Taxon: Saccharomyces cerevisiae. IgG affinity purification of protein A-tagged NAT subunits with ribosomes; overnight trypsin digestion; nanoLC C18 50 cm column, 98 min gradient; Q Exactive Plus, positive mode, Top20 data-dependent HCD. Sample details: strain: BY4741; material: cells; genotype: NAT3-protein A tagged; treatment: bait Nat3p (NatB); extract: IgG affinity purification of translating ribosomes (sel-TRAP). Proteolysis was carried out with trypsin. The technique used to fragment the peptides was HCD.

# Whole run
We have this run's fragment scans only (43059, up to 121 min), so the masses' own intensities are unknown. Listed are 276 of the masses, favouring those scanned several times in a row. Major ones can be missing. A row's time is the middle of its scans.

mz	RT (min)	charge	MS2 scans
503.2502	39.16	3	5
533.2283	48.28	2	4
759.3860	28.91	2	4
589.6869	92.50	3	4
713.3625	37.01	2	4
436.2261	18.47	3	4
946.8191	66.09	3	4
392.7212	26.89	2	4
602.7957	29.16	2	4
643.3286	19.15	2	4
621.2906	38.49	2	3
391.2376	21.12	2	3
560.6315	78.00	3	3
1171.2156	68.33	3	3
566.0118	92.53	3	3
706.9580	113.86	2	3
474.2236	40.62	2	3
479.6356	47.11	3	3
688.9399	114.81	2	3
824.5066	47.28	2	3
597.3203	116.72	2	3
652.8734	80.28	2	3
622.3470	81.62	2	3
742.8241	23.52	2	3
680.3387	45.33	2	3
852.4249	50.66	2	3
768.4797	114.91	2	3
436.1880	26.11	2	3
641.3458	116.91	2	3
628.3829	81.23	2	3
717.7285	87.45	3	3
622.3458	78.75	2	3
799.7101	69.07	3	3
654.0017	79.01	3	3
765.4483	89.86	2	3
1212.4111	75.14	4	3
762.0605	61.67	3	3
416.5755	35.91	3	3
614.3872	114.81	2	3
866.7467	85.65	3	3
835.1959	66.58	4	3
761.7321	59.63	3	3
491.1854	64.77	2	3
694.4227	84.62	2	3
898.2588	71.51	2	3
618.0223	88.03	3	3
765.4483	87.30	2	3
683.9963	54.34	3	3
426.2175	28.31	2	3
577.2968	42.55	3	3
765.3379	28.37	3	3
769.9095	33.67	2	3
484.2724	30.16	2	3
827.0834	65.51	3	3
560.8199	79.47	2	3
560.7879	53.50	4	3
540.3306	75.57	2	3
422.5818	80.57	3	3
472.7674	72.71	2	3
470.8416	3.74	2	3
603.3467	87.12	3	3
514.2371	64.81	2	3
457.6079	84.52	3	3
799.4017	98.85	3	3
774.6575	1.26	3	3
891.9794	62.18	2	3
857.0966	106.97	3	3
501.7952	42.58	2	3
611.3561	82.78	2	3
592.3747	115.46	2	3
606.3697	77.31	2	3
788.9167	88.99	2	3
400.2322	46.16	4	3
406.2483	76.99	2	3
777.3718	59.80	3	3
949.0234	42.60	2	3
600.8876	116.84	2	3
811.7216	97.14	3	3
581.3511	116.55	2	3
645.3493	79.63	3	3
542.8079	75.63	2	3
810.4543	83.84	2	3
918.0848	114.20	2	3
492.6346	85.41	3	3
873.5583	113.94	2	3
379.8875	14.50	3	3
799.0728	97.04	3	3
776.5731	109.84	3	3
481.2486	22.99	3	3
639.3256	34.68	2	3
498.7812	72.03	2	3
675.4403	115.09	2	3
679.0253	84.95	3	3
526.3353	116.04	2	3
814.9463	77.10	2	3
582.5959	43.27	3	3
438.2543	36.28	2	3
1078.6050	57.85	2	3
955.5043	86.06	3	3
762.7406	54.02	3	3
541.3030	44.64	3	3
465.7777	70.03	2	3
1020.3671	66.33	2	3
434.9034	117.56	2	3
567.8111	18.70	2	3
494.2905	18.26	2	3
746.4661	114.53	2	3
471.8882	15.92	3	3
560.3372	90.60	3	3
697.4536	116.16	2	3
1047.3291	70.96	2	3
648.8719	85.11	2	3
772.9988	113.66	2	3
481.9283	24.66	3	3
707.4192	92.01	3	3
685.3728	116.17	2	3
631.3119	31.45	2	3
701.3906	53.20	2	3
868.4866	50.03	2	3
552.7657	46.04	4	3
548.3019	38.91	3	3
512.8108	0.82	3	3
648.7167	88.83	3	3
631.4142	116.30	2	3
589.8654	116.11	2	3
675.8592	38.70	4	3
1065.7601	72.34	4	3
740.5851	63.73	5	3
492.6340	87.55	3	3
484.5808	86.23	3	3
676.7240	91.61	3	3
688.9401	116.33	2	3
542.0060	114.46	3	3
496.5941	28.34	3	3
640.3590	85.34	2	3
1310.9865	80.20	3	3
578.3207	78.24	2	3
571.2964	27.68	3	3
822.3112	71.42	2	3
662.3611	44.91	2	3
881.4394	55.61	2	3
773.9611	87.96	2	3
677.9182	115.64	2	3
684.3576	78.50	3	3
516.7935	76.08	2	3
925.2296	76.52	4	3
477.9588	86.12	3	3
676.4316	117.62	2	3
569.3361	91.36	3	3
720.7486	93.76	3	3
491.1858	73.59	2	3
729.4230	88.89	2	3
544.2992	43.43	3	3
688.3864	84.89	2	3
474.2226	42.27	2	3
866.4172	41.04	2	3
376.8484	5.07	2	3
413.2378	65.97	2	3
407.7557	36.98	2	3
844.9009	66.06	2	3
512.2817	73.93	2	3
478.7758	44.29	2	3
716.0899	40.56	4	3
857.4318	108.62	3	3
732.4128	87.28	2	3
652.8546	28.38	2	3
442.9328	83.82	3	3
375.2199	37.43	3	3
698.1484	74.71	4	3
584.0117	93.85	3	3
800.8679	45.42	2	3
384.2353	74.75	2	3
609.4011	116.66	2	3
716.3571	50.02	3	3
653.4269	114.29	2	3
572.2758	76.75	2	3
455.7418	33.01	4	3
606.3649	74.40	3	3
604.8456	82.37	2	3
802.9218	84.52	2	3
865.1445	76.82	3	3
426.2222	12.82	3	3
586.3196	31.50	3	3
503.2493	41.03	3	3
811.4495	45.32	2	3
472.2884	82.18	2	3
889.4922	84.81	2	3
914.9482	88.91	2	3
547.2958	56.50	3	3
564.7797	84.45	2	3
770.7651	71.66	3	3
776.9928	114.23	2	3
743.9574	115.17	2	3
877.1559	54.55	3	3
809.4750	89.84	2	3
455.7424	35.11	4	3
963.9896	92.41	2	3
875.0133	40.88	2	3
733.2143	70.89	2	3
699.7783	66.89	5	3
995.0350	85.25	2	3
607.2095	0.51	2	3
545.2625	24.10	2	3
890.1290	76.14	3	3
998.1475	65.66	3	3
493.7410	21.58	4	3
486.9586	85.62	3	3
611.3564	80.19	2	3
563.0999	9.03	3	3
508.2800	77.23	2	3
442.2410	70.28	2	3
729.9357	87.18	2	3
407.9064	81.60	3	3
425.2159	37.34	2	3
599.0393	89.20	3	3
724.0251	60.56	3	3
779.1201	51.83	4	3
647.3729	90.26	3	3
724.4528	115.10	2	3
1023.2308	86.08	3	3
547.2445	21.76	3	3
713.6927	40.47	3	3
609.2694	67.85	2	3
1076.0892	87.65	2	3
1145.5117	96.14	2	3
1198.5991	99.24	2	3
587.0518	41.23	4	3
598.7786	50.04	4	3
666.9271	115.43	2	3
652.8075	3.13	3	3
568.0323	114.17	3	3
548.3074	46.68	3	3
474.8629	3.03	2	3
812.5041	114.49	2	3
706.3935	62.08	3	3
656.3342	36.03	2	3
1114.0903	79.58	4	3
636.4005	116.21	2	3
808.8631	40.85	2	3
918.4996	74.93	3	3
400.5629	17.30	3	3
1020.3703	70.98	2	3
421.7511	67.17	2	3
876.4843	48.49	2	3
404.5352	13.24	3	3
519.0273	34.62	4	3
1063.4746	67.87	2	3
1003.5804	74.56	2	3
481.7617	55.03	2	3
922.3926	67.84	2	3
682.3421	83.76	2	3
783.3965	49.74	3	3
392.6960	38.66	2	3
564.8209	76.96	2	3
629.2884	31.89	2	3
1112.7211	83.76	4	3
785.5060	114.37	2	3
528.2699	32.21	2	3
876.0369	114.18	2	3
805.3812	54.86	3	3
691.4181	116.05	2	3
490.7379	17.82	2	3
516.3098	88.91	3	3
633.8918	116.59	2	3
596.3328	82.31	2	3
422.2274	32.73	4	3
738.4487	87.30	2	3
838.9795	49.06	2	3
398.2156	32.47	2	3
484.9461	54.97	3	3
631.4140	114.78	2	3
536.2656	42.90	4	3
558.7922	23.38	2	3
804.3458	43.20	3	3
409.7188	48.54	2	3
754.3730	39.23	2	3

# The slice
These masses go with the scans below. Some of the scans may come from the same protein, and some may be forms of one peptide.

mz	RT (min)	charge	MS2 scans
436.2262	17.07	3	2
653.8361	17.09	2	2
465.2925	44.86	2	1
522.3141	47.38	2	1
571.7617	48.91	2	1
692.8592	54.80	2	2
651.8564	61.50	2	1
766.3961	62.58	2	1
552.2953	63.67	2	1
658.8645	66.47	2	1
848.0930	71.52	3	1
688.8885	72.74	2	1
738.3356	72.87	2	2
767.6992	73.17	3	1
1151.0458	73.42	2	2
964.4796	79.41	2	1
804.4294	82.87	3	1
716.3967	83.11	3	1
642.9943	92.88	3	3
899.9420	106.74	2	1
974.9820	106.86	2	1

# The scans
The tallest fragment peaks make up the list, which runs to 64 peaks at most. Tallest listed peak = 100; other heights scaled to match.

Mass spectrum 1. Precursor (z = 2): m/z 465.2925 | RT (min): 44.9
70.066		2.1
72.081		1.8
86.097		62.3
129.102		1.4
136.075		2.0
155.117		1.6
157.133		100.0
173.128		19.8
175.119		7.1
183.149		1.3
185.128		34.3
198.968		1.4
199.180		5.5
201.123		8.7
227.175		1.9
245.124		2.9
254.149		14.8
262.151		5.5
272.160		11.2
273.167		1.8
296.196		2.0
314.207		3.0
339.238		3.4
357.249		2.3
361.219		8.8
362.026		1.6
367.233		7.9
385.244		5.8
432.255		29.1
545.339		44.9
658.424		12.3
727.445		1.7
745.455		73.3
Candidates: {"AISILAVSR": "99%"}
Peak annotations:
  72.081 imm. V
  86.097 imm. L/I
  157.133 a2
  173.128 int(IS-CO)
  175.119 y1
  185.128 b2
  199.180 int(IL-CO)
  201.123 int(IS)
  227.175 int(IL)
  245.124 y2-NH3
  254.149 b3-H2O
  262.151 y2
  272.160 b3
  296.196 int(ISI-H2O)
  314.207 int(ISI)
  357.249 a4
  361.219 y3
  367.233 b4-H2O
  385.244 b4
  432.255 y4
  545.339 y5
  658.424 y6
  727.445 y7-H2O
  745.455 y7

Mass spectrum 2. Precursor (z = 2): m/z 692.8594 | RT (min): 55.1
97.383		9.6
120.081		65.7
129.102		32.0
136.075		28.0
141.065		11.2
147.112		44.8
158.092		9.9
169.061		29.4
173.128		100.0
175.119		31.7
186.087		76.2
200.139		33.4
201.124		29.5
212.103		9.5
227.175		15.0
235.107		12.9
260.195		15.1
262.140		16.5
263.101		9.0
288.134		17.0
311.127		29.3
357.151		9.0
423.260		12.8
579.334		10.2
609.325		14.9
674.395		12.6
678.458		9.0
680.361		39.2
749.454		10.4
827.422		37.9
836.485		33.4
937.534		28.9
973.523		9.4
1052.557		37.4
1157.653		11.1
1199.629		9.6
Candidates: {"ANFDTSVNLYLK": "99%"}
Peak annotations:
  120.081 imm. F
  129.102 y1-H2O
  136.075 imm. Y
  147.112 y1
  158.092 a2
  169.061 b2-NH3
  186.087 b2
  235.107 int(FD-CO)
  260.195 y2
  263.101 int(FD)
  423.260 y3
  749.454 y6
  836.485 y7
  937.534 y8
  1052.557 y9
  1199.629 y10

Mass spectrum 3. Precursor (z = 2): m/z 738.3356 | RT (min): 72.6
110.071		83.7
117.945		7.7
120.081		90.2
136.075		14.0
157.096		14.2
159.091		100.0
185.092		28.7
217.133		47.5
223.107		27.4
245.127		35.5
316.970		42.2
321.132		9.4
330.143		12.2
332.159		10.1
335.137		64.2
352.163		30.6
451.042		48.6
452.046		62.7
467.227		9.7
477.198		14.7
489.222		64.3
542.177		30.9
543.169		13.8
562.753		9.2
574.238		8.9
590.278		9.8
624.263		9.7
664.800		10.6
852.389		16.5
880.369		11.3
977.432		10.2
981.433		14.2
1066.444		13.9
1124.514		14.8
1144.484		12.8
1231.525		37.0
Candidates: {"FPSYELSYHWF": "99%"}
Peak annotations:
  110.071 imm. H
  120.081 imm. F
  136.075 imm. Y
  157.096 int(PS-CO)
  159.091 imm. W
  185.092 int(PS)
  217.133 a2
  245.127 b2
  332.159 b3
  352.163 y2
  477.198 int(PSYE)
  489.222 y3
  562.753 b9++
  574.238 int(SYHW)
  590.278 int(PSYEL)
  624.263 b5
  664.800 y10++
  981.433 y7
  1231.525 y9

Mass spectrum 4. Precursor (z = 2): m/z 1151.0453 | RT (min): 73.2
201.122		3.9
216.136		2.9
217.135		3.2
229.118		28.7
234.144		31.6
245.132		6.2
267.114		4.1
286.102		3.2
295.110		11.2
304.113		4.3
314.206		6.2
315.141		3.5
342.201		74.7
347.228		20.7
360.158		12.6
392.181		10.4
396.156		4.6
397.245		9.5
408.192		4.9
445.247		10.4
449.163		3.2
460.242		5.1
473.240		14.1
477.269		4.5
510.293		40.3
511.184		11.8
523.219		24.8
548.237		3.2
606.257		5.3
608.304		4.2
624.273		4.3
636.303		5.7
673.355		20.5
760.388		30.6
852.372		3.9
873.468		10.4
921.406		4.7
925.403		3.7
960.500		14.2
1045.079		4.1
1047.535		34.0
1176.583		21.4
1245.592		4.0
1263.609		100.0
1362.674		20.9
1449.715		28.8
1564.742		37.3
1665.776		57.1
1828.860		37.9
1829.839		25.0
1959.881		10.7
Candidates: {"LDIMYTDSVSESSLSYYLSK": "99%"}
Peak annotations:
  201.122 a2
  216.136 y2-H2O
  217.135 int(IM-CO)
  229.118 b2
  234.144 y2
  245.132 int(IM)
  267.114 int(MY-CO)
  286.102 int(TDS-H2O)
  295.110 int(MY)
  304.113 int(TDS)
  314.206 a3
  342.201 b3
  347.228 y3
  360.158 int(DIM)
  396.156 int(MYT)
  408.192 int(IMY)
  445.247 a4
  473.240 b4
  510.293 y4
  511.184 int(MYTD)
  523.219 int(DIMY)
  636.303 b5
  673.355 y5
  760.388 y6
  852.372 b7
  873.468 y7
  921.406 b8-H2O
  960.500 y8
  1047.535 y9
  1176.583 y10
  1245.592 y11-H2O
  1263.609 y11
  1362.674 y12
  1449.715 y13
  1564.742 y14
  1665.776 y15
  1828.860 y16
  1959.881 y17

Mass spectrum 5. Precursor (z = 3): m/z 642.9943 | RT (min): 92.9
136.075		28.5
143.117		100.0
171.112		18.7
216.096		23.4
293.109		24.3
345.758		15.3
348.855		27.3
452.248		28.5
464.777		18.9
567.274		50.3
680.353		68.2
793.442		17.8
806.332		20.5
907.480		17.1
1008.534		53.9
Candidates: {"GLDDYELITNLIDAAYK": "90%"}
Peak annotations:
  136.075 imm. Y
  143.117 a2
  171.112 b2
  216.096 int(TN)
  293.109 int(YE)
  452.248 y4
  567.274 y5
  680.353 y6
  793.442 y7
  907.480 y8
  1008.534 y9

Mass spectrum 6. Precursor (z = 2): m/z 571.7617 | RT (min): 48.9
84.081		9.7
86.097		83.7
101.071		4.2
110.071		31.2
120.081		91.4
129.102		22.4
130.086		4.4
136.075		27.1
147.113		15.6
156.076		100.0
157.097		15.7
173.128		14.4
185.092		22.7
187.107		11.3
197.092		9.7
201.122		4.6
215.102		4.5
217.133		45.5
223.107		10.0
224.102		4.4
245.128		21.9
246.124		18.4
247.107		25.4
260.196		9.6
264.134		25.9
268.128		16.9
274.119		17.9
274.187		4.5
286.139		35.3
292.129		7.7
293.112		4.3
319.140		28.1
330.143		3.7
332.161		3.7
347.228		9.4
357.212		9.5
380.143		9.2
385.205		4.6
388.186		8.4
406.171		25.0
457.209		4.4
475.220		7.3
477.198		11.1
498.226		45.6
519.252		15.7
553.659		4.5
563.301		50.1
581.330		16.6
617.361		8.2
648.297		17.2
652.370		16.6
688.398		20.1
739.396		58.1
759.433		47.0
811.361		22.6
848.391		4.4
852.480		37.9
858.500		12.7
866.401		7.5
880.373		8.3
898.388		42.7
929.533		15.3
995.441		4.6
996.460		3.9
Compared with scan 3, the neutral mass is about 333.15 Da lighter. Recurring here: scan 3's b2 and b3. Shifted by that mass, divided by the ion's charge: that scan's y3 to 156.076 (y1 here), y7 to 648.297 (y5 here), y9 to 898.388 (y7 here), y10++ to 498.226 (y8++ here).
Candidates: {"FPSYELSYH": "99%"}
Peak annotations:
  86.097 imm. L/I
  110.071 imm. H
  120.081 imm. F
  136.075 imm. Y
  156.076 y1
  157.097 int(PS-CO)
  173.128 int(LS-CO)
  185.092 int(PS)
  201.122 int(LS)
  217.133 a2
  245.128 b2
  293.112 int(YE)
  319.140 y2
  332.161 b3
  380.143 int(SYE)
  406.171 y3
  477.198 int(PSYE)
  498.226 y8++
  519.252 y4
  648.297 y5
  811.361 y6
  880.373 y7-H2O
  898.388 y7
  995.441 y8

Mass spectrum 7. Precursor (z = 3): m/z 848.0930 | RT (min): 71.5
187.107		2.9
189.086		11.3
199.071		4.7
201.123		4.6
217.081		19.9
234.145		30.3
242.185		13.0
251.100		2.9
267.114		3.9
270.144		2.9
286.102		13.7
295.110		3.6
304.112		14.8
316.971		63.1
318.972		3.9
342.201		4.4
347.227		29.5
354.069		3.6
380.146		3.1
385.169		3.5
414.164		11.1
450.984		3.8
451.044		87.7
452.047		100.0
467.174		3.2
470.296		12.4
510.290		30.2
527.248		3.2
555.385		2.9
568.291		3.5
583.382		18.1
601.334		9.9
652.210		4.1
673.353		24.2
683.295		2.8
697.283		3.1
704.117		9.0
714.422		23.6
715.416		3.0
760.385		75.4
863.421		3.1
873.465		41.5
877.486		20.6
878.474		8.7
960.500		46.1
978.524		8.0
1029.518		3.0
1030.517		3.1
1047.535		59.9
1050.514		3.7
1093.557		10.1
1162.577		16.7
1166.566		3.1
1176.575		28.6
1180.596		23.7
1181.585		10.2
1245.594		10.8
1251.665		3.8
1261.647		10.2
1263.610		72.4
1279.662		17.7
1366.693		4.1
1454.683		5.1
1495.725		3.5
Against scan 4, the neutral mass is about 241.18 Da heavier. The peaks in common include that scan's y4, y5, y6, y7, y8, y9, y10 and y11. Moved by the same mass: scan 4's b2 to 470.296 (b4 here), b3 to 583.382 (b5 here), b4 to 714.422 (b6 here), b5 to 877.486 (b7 here), b7 to 1093.557 (b9 here).
Candidates: {"LKLDIMYTDSVSESSLSYYLSK": "99%"}
Peak annotations:
  187.107 int(SV)
  189.086 int(TD-CO)
  199.071 int(TD-H2O)
  201.123 int(SL)
  217.081 int(TD)
  234.145 y2
  242.185 b2
  251.100 int(SY)
  267.114 int(MY-CO)
  286.102 int(TDS-H2O)
  295.110 int(MY)
  304.112 int(TDS)
  342.201 int(LDI)
  347.227 y3
  380.146 int(YTD)
  414.164 int(SYY)
  467.174 int(YTDS)
  470.296 b4
  510.290 y4
  527.248 int(LSYY)
  555.385 a5
  583.382 b5
  673.353 y5
  714.422 b6
  760.385 y6
  873.465 y7
  877.486 b7
  960.500 y8
  978.524 b8
  1029.518 y9-H2O
  1030.517 y9-NH3
  1047.535 y9
  1093.557 b9
  1162.577 b10-H2O
  1176.575 y10
  1180.596 b10
  1245.594 y11-H2O
  1251.665 a11
  1261.647 b11-H2O
  1263.610 y11
  1279.662 b11
  1366.693 b12
  1495.725 b13

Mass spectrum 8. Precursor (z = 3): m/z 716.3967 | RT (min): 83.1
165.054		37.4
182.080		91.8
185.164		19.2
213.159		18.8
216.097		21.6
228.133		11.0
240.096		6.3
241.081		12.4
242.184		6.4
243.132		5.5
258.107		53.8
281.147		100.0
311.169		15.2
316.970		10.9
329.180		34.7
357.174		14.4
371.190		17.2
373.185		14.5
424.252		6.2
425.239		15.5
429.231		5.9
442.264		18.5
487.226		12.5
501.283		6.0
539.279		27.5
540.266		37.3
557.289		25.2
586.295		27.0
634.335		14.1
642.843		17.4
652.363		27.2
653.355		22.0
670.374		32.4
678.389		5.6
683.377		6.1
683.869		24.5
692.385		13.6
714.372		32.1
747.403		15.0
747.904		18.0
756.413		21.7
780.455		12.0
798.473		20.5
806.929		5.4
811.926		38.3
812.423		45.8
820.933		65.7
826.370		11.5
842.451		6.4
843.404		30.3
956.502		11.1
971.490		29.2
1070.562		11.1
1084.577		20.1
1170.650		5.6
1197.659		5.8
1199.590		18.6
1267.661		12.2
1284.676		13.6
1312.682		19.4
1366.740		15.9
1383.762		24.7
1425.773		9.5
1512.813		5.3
Candidates: {"QSLLDLKPFQNVQEIIVY": "99%"}
Peak annotations:
  182.080 y1
  185.164 int(IV-CO)
  213.159 int(IV)
  216.097 b2
  228.133 int(VQ)
  240.096 int(QE-H2O)
  242.184 int(LK)
  243.132 int(EI)
  258.107 int(QE)
  281.147 y2
  311.169 b3-H2O
  329.180 b3
  357.174 int(VQE)
  371.190 int(QEI)
  373.185 int(PFQ)
  424.252 b4-H2O
  425.239 b4-NH3
  429.231 int(SLLD)
  442.264 b4
  487.226 int(PFQN)
  501.283 int(KPFQ)
  539.279 b5-H2O
  540.266 b5-NH3
  557.289 b5
  586.295 int(PFQNV)
  634.335 b11-NH3++
  642.843 b11++
  652.363 b6-H2O
  653.355 b6-NH3
  670.374 b6
  683.377 b12-H2O++
  683.869 b12-NH3++
  692.385 b12++
  747.904 b13-NH3++
  756.413 b13++
  780.455 b7-H2O
  798.473 b7
  811.926 b14-H2O++
  812.423 b14-NH3++
  820.933 b14++
  1170.650 b10
  1267.661 b11-NH3
  1284.676 b11
  1366.740 b12-NH3
  1383.762 b12

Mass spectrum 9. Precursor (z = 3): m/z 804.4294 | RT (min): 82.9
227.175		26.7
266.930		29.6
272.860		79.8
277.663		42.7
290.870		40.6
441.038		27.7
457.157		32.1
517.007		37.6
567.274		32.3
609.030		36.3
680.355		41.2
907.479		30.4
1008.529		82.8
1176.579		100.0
Candidates: {"LIEKGLDDYELITNLIDAAYK via the M+1 peak": "90%"}
Peak annotations:
  227.175 b2
  567.274 y5
  680.355 y6
  907.479 y8
  1008.529 y9
  1176.579 b10

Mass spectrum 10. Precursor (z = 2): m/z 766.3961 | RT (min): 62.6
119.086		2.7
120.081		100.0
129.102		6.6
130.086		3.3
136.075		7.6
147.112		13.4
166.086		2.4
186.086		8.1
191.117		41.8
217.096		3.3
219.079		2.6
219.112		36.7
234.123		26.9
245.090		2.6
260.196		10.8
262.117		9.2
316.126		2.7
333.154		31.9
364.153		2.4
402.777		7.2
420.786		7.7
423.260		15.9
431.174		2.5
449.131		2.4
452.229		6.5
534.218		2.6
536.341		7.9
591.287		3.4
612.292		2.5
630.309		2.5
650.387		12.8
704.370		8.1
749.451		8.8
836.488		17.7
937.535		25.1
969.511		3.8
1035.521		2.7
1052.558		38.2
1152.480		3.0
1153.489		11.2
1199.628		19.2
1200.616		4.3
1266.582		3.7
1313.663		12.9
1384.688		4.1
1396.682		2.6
Against scan 2, this peptide measures about 147.07 Da heavier. Recurring here: scan 2's y1, y2, y3, y6, y7, y8, y9 and y10. Shifted by that mass: that scan's b2 to 333.154 (b3 here).
Candidates: {"FANFDTSVNLYLK": "99%"}
Peak annotations:
  120.081 imm. F
  129.102 y1-H2O
  130.086 y1-NH3
  136.075 imm. Y
  147.112 y1
  186.086 int(AN)
  191.117 a2
  219.112 b2
  234.123 int(NF-CO)
  260.196 y2
  262.117 int(NF)
  316.126 b3-NH3
  333.154 b3
  423.260 y3
  536.341 y4
  650.387 y5
  749.451 y6
  836.488 y7
  937.535 y8
  1035.521 y9-NH3
  1052.558 y9
  1199.628 y10
  1313.663 y11
  1384.688 y12

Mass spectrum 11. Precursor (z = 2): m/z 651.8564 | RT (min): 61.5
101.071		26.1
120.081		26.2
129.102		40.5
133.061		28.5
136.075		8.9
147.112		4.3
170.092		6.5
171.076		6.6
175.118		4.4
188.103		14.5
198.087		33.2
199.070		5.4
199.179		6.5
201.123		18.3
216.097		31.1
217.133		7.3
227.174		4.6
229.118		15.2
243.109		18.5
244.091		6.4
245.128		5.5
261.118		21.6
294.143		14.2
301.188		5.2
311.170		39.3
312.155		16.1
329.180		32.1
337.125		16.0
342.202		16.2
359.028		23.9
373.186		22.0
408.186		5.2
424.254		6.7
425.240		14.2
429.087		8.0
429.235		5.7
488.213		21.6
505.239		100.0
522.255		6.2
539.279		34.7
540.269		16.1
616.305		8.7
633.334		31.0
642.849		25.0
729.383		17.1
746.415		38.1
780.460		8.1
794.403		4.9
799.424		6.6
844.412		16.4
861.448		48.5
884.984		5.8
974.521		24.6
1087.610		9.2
Candidates: {"QSLLDLKPFQN": "99%"}
Peak annotations:
  101.071 a1
  120.081 imm. F
  133.061 y1
  188.103 a2
  198.087 b2-H2O
  199.070 b2-NH3
  199.179 int(LL-CO)
  201.123 int(SL)
  216.097 b2
  217.133 int(PF-CO)
  227.174 int(LL)
  229.118 int(LD)
  243.109 y2-H2O
  244.091 y2-NH3
  245.128 int(PF)
  261.118 y2
  301.188 a3
  311.170 b3-H2O
  312.155 b3-NH3
  329.180 b3
  342.202 int(LLD)
  373.186 int(PFQ)
  408.186 y3
  424.254 b4-H2O
  425.240 b4-NH3
  429.235 int(SLLD)
  488.213 y4-NH3
  505.239 y4
  539.279 b5-H2O
  540.269 b5-NH3
  616.305 y5-NH3
  633.334 y5
  642.849 precursor-H2O++
  729.383 y6-NH3
  746.415 y6
  780.460 b7-H2O
  844.412 y7-NH3
  861.448 y7
  974.521 y8
  1087.610 y9

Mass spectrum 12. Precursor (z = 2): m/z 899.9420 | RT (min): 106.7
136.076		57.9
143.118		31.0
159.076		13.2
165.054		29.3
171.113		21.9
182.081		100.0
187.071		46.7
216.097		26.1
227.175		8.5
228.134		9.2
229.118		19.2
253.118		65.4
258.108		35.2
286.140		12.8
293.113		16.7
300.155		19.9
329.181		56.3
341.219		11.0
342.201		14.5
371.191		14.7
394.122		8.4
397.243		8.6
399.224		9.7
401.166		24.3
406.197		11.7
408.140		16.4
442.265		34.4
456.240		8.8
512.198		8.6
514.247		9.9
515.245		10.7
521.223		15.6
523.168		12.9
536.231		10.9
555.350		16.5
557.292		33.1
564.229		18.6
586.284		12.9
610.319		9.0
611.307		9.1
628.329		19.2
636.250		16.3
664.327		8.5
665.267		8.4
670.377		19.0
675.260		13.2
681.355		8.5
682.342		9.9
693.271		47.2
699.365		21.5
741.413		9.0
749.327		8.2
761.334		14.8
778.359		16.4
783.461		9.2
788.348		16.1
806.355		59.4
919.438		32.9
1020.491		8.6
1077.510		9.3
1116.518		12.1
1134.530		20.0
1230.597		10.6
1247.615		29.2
Candidates: {"GLDDYELITNLIDAAY": "99%"}
Peak annotations:
  136.076 imm. Y
  143.118 a2
  159.076 int(DA-CO)
  171.113 b2
  182.081 y1
  187.071 int(DA)
  216.097 int(TN)
  227.175 int(LI)
  228.134 int(NL)
  229.118 int(LD)
  253.118 y2
  258.108 int(DAA)
  286.140 b3
  293.113 int(YE)
  300.155 int(IDA)
  329.181 int(ITN)
  341.219 int(NLI)
  342.201 int(LID)
  371.191 int(IDAA)
  394.122 int(DDY)
  401.166 b4
  406.197 int(YEL)
  408.140 int(DYE)
  442.265 int(LITN)
  521.223 int(DYEL)
  523.168 int(DDYE)
  536.231 a5
  564.229 b5
  675.260 b6-H2O
  693.271 b6
  778.359 a7
  788.348 b7-H2O
  806.355 b7
  919.438 b8
  1020.491 b9
  1116.518 b10-H2O
  1134.530 b10
  1230.597 b11-NH3
  1247.615 b11

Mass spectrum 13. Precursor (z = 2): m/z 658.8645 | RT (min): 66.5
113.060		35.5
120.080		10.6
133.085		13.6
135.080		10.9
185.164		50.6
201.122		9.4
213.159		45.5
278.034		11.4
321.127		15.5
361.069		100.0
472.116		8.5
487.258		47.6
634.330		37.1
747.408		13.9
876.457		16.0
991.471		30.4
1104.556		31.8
Candidates: {"LVLDELFPQSR": "99%"}
Peak annotations:
  120.080 imm. F
  185.164 a2
  213.159 b2
  487.258 y4
  634.330 y5
  747.408 y6
  876.457 y7
  991.471 y8
  1104.556 y9

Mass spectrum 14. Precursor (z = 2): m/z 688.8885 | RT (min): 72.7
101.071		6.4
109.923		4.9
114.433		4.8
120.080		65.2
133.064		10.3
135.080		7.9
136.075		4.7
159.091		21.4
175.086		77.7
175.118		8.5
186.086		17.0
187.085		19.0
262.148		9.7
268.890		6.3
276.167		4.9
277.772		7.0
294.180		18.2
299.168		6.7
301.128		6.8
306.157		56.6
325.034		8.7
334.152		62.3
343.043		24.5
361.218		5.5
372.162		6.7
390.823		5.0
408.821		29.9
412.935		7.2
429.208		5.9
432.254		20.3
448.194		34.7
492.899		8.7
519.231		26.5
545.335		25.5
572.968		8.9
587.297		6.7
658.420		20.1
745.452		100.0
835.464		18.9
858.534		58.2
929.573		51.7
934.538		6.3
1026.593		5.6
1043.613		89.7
Compared with scan 1, this peptide measures about 447.19 Da heavier. Shared peaks include that scan's y1, y2, y3, y4, y5, y6 and y7.
Candidates: {"FWNAISILAVSR": "99%"}
Peak annotations:
  120.080 imm. F
  159.091 imm. W
  175.118 y1
  186.086 int(NA)
  262.148 y2
  299.168 int(NAI)
  301.128 int(WN)
  306.157 a2
  334.152 b2
  361.218 y3
  372.162 int(WNA)
  432.254 y4
  448.194 b3
  519.231 b4
  545.335 y5
  658.420 y6
  745.452 y7
  858.534 y8
  929.573 y9
  1026.593 y10-NH3
  1043.613 y10

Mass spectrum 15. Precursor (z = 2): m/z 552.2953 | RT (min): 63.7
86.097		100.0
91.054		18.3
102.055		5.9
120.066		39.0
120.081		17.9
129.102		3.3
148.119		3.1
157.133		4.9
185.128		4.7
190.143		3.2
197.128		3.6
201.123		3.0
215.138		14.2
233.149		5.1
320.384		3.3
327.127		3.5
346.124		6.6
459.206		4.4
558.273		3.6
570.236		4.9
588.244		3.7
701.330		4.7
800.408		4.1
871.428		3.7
Candidates: {"EISEEIVAIT": "99%"}
Peak annotations:
  86.097 imm. L/I
  102.055 a1
  120.066 y1
  157.133 int(AI-CO)
  185.128 int(AI)
  201.123 int(IS)
  215.138 a2
  233.149 y2
  346.124 int(SEE)
  459.206 b4
  570.236 b5-H2O
  588.244 b5
  701.330 b6
  800.408 b7
  871.428 b8

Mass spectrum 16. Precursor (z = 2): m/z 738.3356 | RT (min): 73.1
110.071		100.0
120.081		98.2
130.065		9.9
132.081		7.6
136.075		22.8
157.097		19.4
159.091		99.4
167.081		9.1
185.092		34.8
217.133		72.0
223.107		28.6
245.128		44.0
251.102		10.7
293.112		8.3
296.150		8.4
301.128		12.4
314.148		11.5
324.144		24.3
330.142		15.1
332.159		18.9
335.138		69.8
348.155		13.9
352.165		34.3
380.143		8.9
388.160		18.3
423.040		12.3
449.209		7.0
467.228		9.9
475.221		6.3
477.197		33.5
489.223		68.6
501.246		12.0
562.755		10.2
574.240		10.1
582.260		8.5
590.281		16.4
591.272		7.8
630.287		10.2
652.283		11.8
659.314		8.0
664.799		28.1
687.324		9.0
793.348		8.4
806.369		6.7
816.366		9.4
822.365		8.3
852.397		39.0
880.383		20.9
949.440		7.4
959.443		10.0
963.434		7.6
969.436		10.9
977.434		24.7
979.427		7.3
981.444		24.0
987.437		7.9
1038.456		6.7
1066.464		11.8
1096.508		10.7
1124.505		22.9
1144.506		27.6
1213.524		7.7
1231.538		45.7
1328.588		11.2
The same precursor as scan 3. The peaks in common include that scan's b2, b3, b9++, y2, y3, y7, y9 and y10++.
Candidates: {"FPSYELSYHWF": "99%"}
Peak annotations:
  110.071 imm. H
  120.081 imm. F
  136.075 imm. Y
  157.097 int(PS-CO)
  159.091 imm. W
  167.081 int(PS-H2O)
  185.092 int(PS)
  217.133 a2
  223.107 int(SY-CO)
  245.128 b2
  251.102 int(SY)
  293.112 int(YE)
  296.150 int(HW-CO)
  301.128 int(YH)
  314.148 b3-H2O
  324.144 int(HW)
  330.142 int(PSY-H2O)
  332.159 b3
  348.155 int(PSY)
  352.165 y2
  380.143 int(SYE)
  388.160 int(SYH)
  477.197 int(PSYE)
  489.223 y3
  501.246 int(LSYH)
  562.755 b9++
  574.240 int(SYHW)
  590.281 int(PSYEL)
  652.283 y4
  664.799 y10++
  806.369 b7-H2O
  852.397 y6
  959.443 a8
  963.434 y7-H2O
  969.436 b8-H2O
  981.444 y7
  987.437 b8
  1096.508 a9
  1124.505 b9
  1144.506 y8
  1213.524 y9-H2O
  1231.538 y9
  1328.588 y10

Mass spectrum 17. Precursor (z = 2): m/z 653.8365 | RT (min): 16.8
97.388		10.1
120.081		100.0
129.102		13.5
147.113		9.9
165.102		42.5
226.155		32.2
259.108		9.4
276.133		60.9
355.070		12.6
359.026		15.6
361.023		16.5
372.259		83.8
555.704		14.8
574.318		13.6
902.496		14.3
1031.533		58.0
Candidates: {"FQENTLSDPKK": "99%"}
Peak annotations:
  120.081 imm. F
  129.102 y1-H2O
  147.113 y1
  226.155 int(PK)
  259.108 b2-NH3
  276.133 b2
  372.259 y3
  574.318 y5
  902.496 y8
  1031.533 y9

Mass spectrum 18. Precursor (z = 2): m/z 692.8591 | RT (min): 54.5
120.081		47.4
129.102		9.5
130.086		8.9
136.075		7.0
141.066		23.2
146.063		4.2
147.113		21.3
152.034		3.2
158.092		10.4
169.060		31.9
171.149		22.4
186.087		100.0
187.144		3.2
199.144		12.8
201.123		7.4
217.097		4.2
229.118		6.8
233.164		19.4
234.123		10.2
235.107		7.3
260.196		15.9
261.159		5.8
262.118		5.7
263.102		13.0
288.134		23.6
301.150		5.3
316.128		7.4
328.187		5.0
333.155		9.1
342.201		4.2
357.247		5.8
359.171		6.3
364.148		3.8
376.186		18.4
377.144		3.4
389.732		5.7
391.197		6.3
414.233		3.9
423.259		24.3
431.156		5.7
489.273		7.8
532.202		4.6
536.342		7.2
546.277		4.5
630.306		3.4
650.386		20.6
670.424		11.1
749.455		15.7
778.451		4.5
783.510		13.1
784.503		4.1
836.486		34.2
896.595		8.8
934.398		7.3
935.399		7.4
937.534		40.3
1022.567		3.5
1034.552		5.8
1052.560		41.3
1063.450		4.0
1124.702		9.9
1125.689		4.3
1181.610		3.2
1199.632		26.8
Same precursor as scan 2. The peaks in common include scan 2's y1, y2, y3, y6, y7, y8, y9 and y10.
Candidates: {"ANFDTSVNLYLK": "99%"}
Peak annotations:
  120.081 imm. F
  129.102 y1-H2O
  130.086 y1-NH3
  136.075 imm. Y
  147.113 y1
  158.092 a2
  169.060 b2-NH3
  186.087 b2
  234.123 int(NF-CO)
  235.107 int(FD-CO)
  260.196 y2
  262.118 int(NF)
  263.102 int(FD)
  301.150 int(SVN)
  316.128 b3-NH3
  333.155 b3
  364.148 int(FDT)
  377.144 int(NFD)
  391.197 int(NLY)
  414.233 int(SVNL)
  423.259 y3
  431.156 b4-NH3
  532.202 b5-NH3
  536.342 y4
  650.386 y5
  749.455 y6
  836.486 y7
  937.534 y8
  1034.552 y9-H2O
  1052.560 y9
  1181.610 y10-H2O
  1199.632 y10

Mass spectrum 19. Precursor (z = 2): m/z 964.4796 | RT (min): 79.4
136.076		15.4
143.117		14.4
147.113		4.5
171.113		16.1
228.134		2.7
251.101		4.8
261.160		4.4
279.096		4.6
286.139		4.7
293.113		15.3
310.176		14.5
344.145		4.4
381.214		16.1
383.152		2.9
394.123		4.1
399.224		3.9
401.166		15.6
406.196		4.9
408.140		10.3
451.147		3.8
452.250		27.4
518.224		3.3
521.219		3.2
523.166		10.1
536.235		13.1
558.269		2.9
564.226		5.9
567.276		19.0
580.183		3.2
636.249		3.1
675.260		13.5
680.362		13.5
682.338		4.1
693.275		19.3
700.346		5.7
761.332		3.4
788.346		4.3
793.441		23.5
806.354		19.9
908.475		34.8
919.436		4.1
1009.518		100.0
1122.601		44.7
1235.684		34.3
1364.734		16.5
Relative to scan 5, this peptide measures about 0.98 Da heavier. Recurring here: scan 5's b2, y4, y5, y6 and y7. Shifted by that mass: scan 5's y8 to 908.475, y9 to 1009.518.
Candidates: {"GLDDYELITN[Deamidated]LIDAAYK": "99%"}
Peak annotations:
  136.076 imm. Y
  143.117 a2
  147.113 y1
  171.113 b2
  251.101 int(DY-CO)
  279.096 int(DY)
  286.139 b3
  293.113 int(YE)
  310.176 y2
  344.145 int(LDD)
  381.214 y3
  383.152 b4-H2O
  394.123 int(DDY)
  401.166 b4
  406.196 int(YEL)
  408.140 int(DYE)
  452.250 y4
  523.166 int(DDYE)
  536.235 a5
  564.226 b5
  567.276 y5
  675.260 b6-H2O
  680.362 y6
  693.275 b6
  788.346 b7-H2O
  793.441 y7
  806.354 b7
  908.475 y8
  919.436 b8
  1009.518 y9
  1122.601 y10
  1235.684 y11
  1364.734 y12

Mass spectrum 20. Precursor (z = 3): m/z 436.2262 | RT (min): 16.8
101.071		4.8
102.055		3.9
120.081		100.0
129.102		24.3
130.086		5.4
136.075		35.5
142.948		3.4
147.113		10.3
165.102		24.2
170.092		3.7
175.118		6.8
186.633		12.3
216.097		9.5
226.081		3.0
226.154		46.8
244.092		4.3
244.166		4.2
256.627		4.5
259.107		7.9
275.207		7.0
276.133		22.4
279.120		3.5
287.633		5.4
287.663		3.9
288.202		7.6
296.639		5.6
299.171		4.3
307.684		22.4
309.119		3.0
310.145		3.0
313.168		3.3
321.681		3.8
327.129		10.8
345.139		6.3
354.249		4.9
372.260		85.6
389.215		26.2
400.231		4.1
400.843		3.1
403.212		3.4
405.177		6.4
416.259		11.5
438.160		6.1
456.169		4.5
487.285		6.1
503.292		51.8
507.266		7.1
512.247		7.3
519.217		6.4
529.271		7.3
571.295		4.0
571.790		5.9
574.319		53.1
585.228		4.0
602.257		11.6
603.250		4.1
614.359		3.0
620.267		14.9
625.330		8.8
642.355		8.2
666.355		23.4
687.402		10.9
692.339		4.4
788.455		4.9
The same neutral mass as scan 17, in a different charge state and at about the same time. The peaks in common include that scan's b2, y1, y3 and y5.
Candidates: {"FQENTLSDPKK": "99%"}
Peak annotations:
  101.071 imm. Q
  102.055 imm. E
  120.081 imm. F
  129.102 y1-H2O
  130.086 y1-NH3
  147.113 y1
  186.633 y3++
  216.097 int(NT)
  226.081 int(EN-H2O)
  226.154 int(PK)
  244.092 int(EN)
  259.107 b2-NH3
  275.207 y2
  276.133 b2
  287.663 y5++
  327.129 int(ENT-H2O)
  345.139 int(ENT)
  354.249 y3-H2O
  372.260 y3
  405.177 b3
  487.285 y4
  507.266 y9-H2O++
  519.217 b4
  571.295 y10-H2O++
  571.790 y10-NH3++
  574.319 y5
  602.257 b5-H2O
  620.267 b5
  687.402 y6
  788.455 y7

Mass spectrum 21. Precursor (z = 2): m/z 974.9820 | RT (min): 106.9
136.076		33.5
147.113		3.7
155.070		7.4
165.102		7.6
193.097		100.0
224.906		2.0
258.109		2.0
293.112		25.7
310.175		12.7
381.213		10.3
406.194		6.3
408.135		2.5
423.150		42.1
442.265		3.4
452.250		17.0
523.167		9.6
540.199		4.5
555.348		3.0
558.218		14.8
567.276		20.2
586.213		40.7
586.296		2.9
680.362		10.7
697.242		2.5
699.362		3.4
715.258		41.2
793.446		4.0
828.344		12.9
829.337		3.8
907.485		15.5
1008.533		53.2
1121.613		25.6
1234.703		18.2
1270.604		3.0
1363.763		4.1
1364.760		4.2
Relative to scan 5, the neutral mass is about 21.99 Da heavier. Recurring here: that scan's y4, y5, y6, y7, y8 and y9.
Candidates: {"GLDDYELITNLIDAAYK with a sodium ion in place of a proton (+21.982 Da); the site is not settled": "90%"}
Peak annotations:
  136.076 imm. Y
  147.113 y1
  258.109 int(DAA)
  293.112 int(YE)
  310.175 y2
  381.213 y3
  406.194 int(YEL)
  423.150 b4
  442.265 int(LITN)
  452.250 y4
  558.218 a5
  567.276 y5
  586.213 b5
  680.362 y6
  697.242 b6-H2O
  715.258 b6
  793.446 y7
  828.344 b7
  907.485 y8
  1008.533 y9
  1121.613 y10
  1234.703 y11
  1363.763 y12
  1364.760 y12 iso1

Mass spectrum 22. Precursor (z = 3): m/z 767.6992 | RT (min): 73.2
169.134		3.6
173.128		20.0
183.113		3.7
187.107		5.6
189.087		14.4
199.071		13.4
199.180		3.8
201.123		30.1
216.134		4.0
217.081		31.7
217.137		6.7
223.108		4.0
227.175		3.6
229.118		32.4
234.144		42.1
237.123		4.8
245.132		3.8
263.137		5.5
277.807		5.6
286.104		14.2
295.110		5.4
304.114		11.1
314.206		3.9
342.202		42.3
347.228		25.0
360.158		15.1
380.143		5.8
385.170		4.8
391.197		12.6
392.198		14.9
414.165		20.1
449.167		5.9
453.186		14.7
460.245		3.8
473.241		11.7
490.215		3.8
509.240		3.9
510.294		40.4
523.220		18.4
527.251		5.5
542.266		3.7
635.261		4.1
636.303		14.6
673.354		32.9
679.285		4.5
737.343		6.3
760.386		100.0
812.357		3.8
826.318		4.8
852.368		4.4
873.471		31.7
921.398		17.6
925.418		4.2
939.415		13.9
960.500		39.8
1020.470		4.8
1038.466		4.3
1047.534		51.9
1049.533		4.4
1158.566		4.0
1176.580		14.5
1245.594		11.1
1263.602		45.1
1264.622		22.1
The same neutral mass as scan 4, at another charge and at about the same time. Recurring here: scan 4's y4, y5, y6, y7, y8, y9, y10 and y11.
Candidates: {"LDIMYTDSVSESSLSYYLSK": "99%"}
Peak annotations:
  187.107 int(SV)
  189.087 int(TD-CO)
  199.071 int(TD-H2O)
  201.123 a2
  216.134 y2-H2O
  217.081 int(TD)
  217.137 int(IM-CO)
  229.118 b2
  234.144 y2
  245.132 int(IM)
  286.104 int(TDS-H2O)
  295.110 int(MY)
  304.114 int(TDS)
  314.206 a3
  342.202 b3
  347.228 y3
  360.158 int(DIM)
  380.143 int(YTD)
  414.165 int(SYY)
  473.241 b4
  509.240 int(IMYT)
  510.294 y4
  523.220 int(DIMY)
  527.251 int(LSYY)
  636.303 b5
  673.354 y5
  760.386 y6
  873.471 y7
  921.398 b8-H2O
  939.415 b8
  960.500 y8
  1020.470 b9-H2O
  1047.534 y9
  1158.566 y10-H2O
  1176.580 y10
  1245.594 y11-H2O
  1263.602 y11

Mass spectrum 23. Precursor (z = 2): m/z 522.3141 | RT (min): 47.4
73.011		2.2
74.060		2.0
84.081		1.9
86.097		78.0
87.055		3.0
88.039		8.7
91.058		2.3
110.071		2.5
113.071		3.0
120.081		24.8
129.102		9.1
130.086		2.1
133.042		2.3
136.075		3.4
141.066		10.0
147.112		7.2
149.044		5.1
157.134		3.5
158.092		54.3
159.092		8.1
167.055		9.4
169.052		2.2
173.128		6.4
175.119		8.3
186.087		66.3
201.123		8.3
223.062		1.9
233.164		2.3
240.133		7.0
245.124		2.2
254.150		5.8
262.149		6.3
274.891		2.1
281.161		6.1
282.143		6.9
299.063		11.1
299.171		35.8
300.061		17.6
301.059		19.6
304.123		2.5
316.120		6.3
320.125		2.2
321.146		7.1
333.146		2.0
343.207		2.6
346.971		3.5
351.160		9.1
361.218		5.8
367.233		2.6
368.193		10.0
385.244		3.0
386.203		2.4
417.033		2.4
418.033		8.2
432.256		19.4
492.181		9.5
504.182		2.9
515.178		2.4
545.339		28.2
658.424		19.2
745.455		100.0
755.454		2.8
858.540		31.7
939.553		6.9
Against scan 1, this peptide measures about 114.04 Da heavier. Recurring here: scan 1's y1, y2, y3, y4, y5, y6 and y7. Moved by the same mass: that scan's b2 to 299.171 (b3 here), b3 to 386.203 (b4 here).
Candidates: {"NAISILAVSR": "99%"}
Peak annotations:
  86.097 imm. L/I
  87.055 a1
  158.092 a2
  173.128 int(IS-CO)
  175.119 y1
  186.087 b2
  201.123 int(IS)
  245.124 y2-NH3
  262.149 y2
  281.161 b3-H2O
  282.143 b3-NH3
  299.171 b3
  343.207 y3-H2O
  361.218 y3
  368.193 b4-H2O
  385.244 int(AISI)
  386.203 b4
  432.256 y4
  545.339 y5
  658.424 y6
  745.455 y7
  858.540 y8

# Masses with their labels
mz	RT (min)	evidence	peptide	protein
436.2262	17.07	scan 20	FQENTLSDPKK	MDM20
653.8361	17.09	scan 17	FQENTLSDPKK	MDM20
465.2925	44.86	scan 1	AISILAVSR	MDM20
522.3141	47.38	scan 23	NAISILAVSR	MDM20
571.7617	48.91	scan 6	FPSYELSYH	MDM20
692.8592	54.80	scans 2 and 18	ANFDTSVNLYLK	MDM20
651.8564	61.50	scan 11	QSLLDLKPFQN	MDM20
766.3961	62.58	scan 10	FANFDTSVNLYLK	MDM20
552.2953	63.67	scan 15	EISEEIVAIT	MDM20
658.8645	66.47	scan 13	LVLDELFPQSR	MDM20
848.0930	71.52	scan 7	LKLDIMYTDSVSESSLSYYLSK	MDM20
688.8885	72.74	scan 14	FWNAISILAVSR	MDM20
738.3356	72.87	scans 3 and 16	FPSYELSYHWF	MDM20
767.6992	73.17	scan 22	LDIMYTDSVSESSLSYYLSK	MDM20
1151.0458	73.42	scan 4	LDIMYTDSVSESSLSYYLSK	MDM20
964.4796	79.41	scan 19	GLDDYELITN[Deamidated]LIDAAYK	MDM20
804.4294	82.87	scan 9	LIEKGLDDYELITNLIDAAYK via the M+1 peak	MDM20
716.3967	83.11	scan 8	QSLLDLKPFQNVQEIIVY	MDM20
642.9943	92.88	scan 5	GLDDYELITNLIDAAYK	MDM20
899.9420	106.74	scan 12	GLDDYELITNLIDAAY	MDM20
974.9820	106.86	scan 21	GLDDYELITNLIDAAYK with a sodium ion in place of a proton (+21.982 Da) (unlocalised)	MDM20

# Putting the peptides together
- Scans 1, 2, 3, 4, 5, 6, 7, 8, 9, 10, 11, 12, 13, 14, 15, 16, 17, 18, 19, 20, 21, 22 and 23: 17 peptides of N-terminal acetyltransferase B complex subunit MDM20 (MDM20, Q12387). These scans cover residues 105-115, 150-172, 181-198, 200-233, 256-276 and 303-324 of its 796 residues.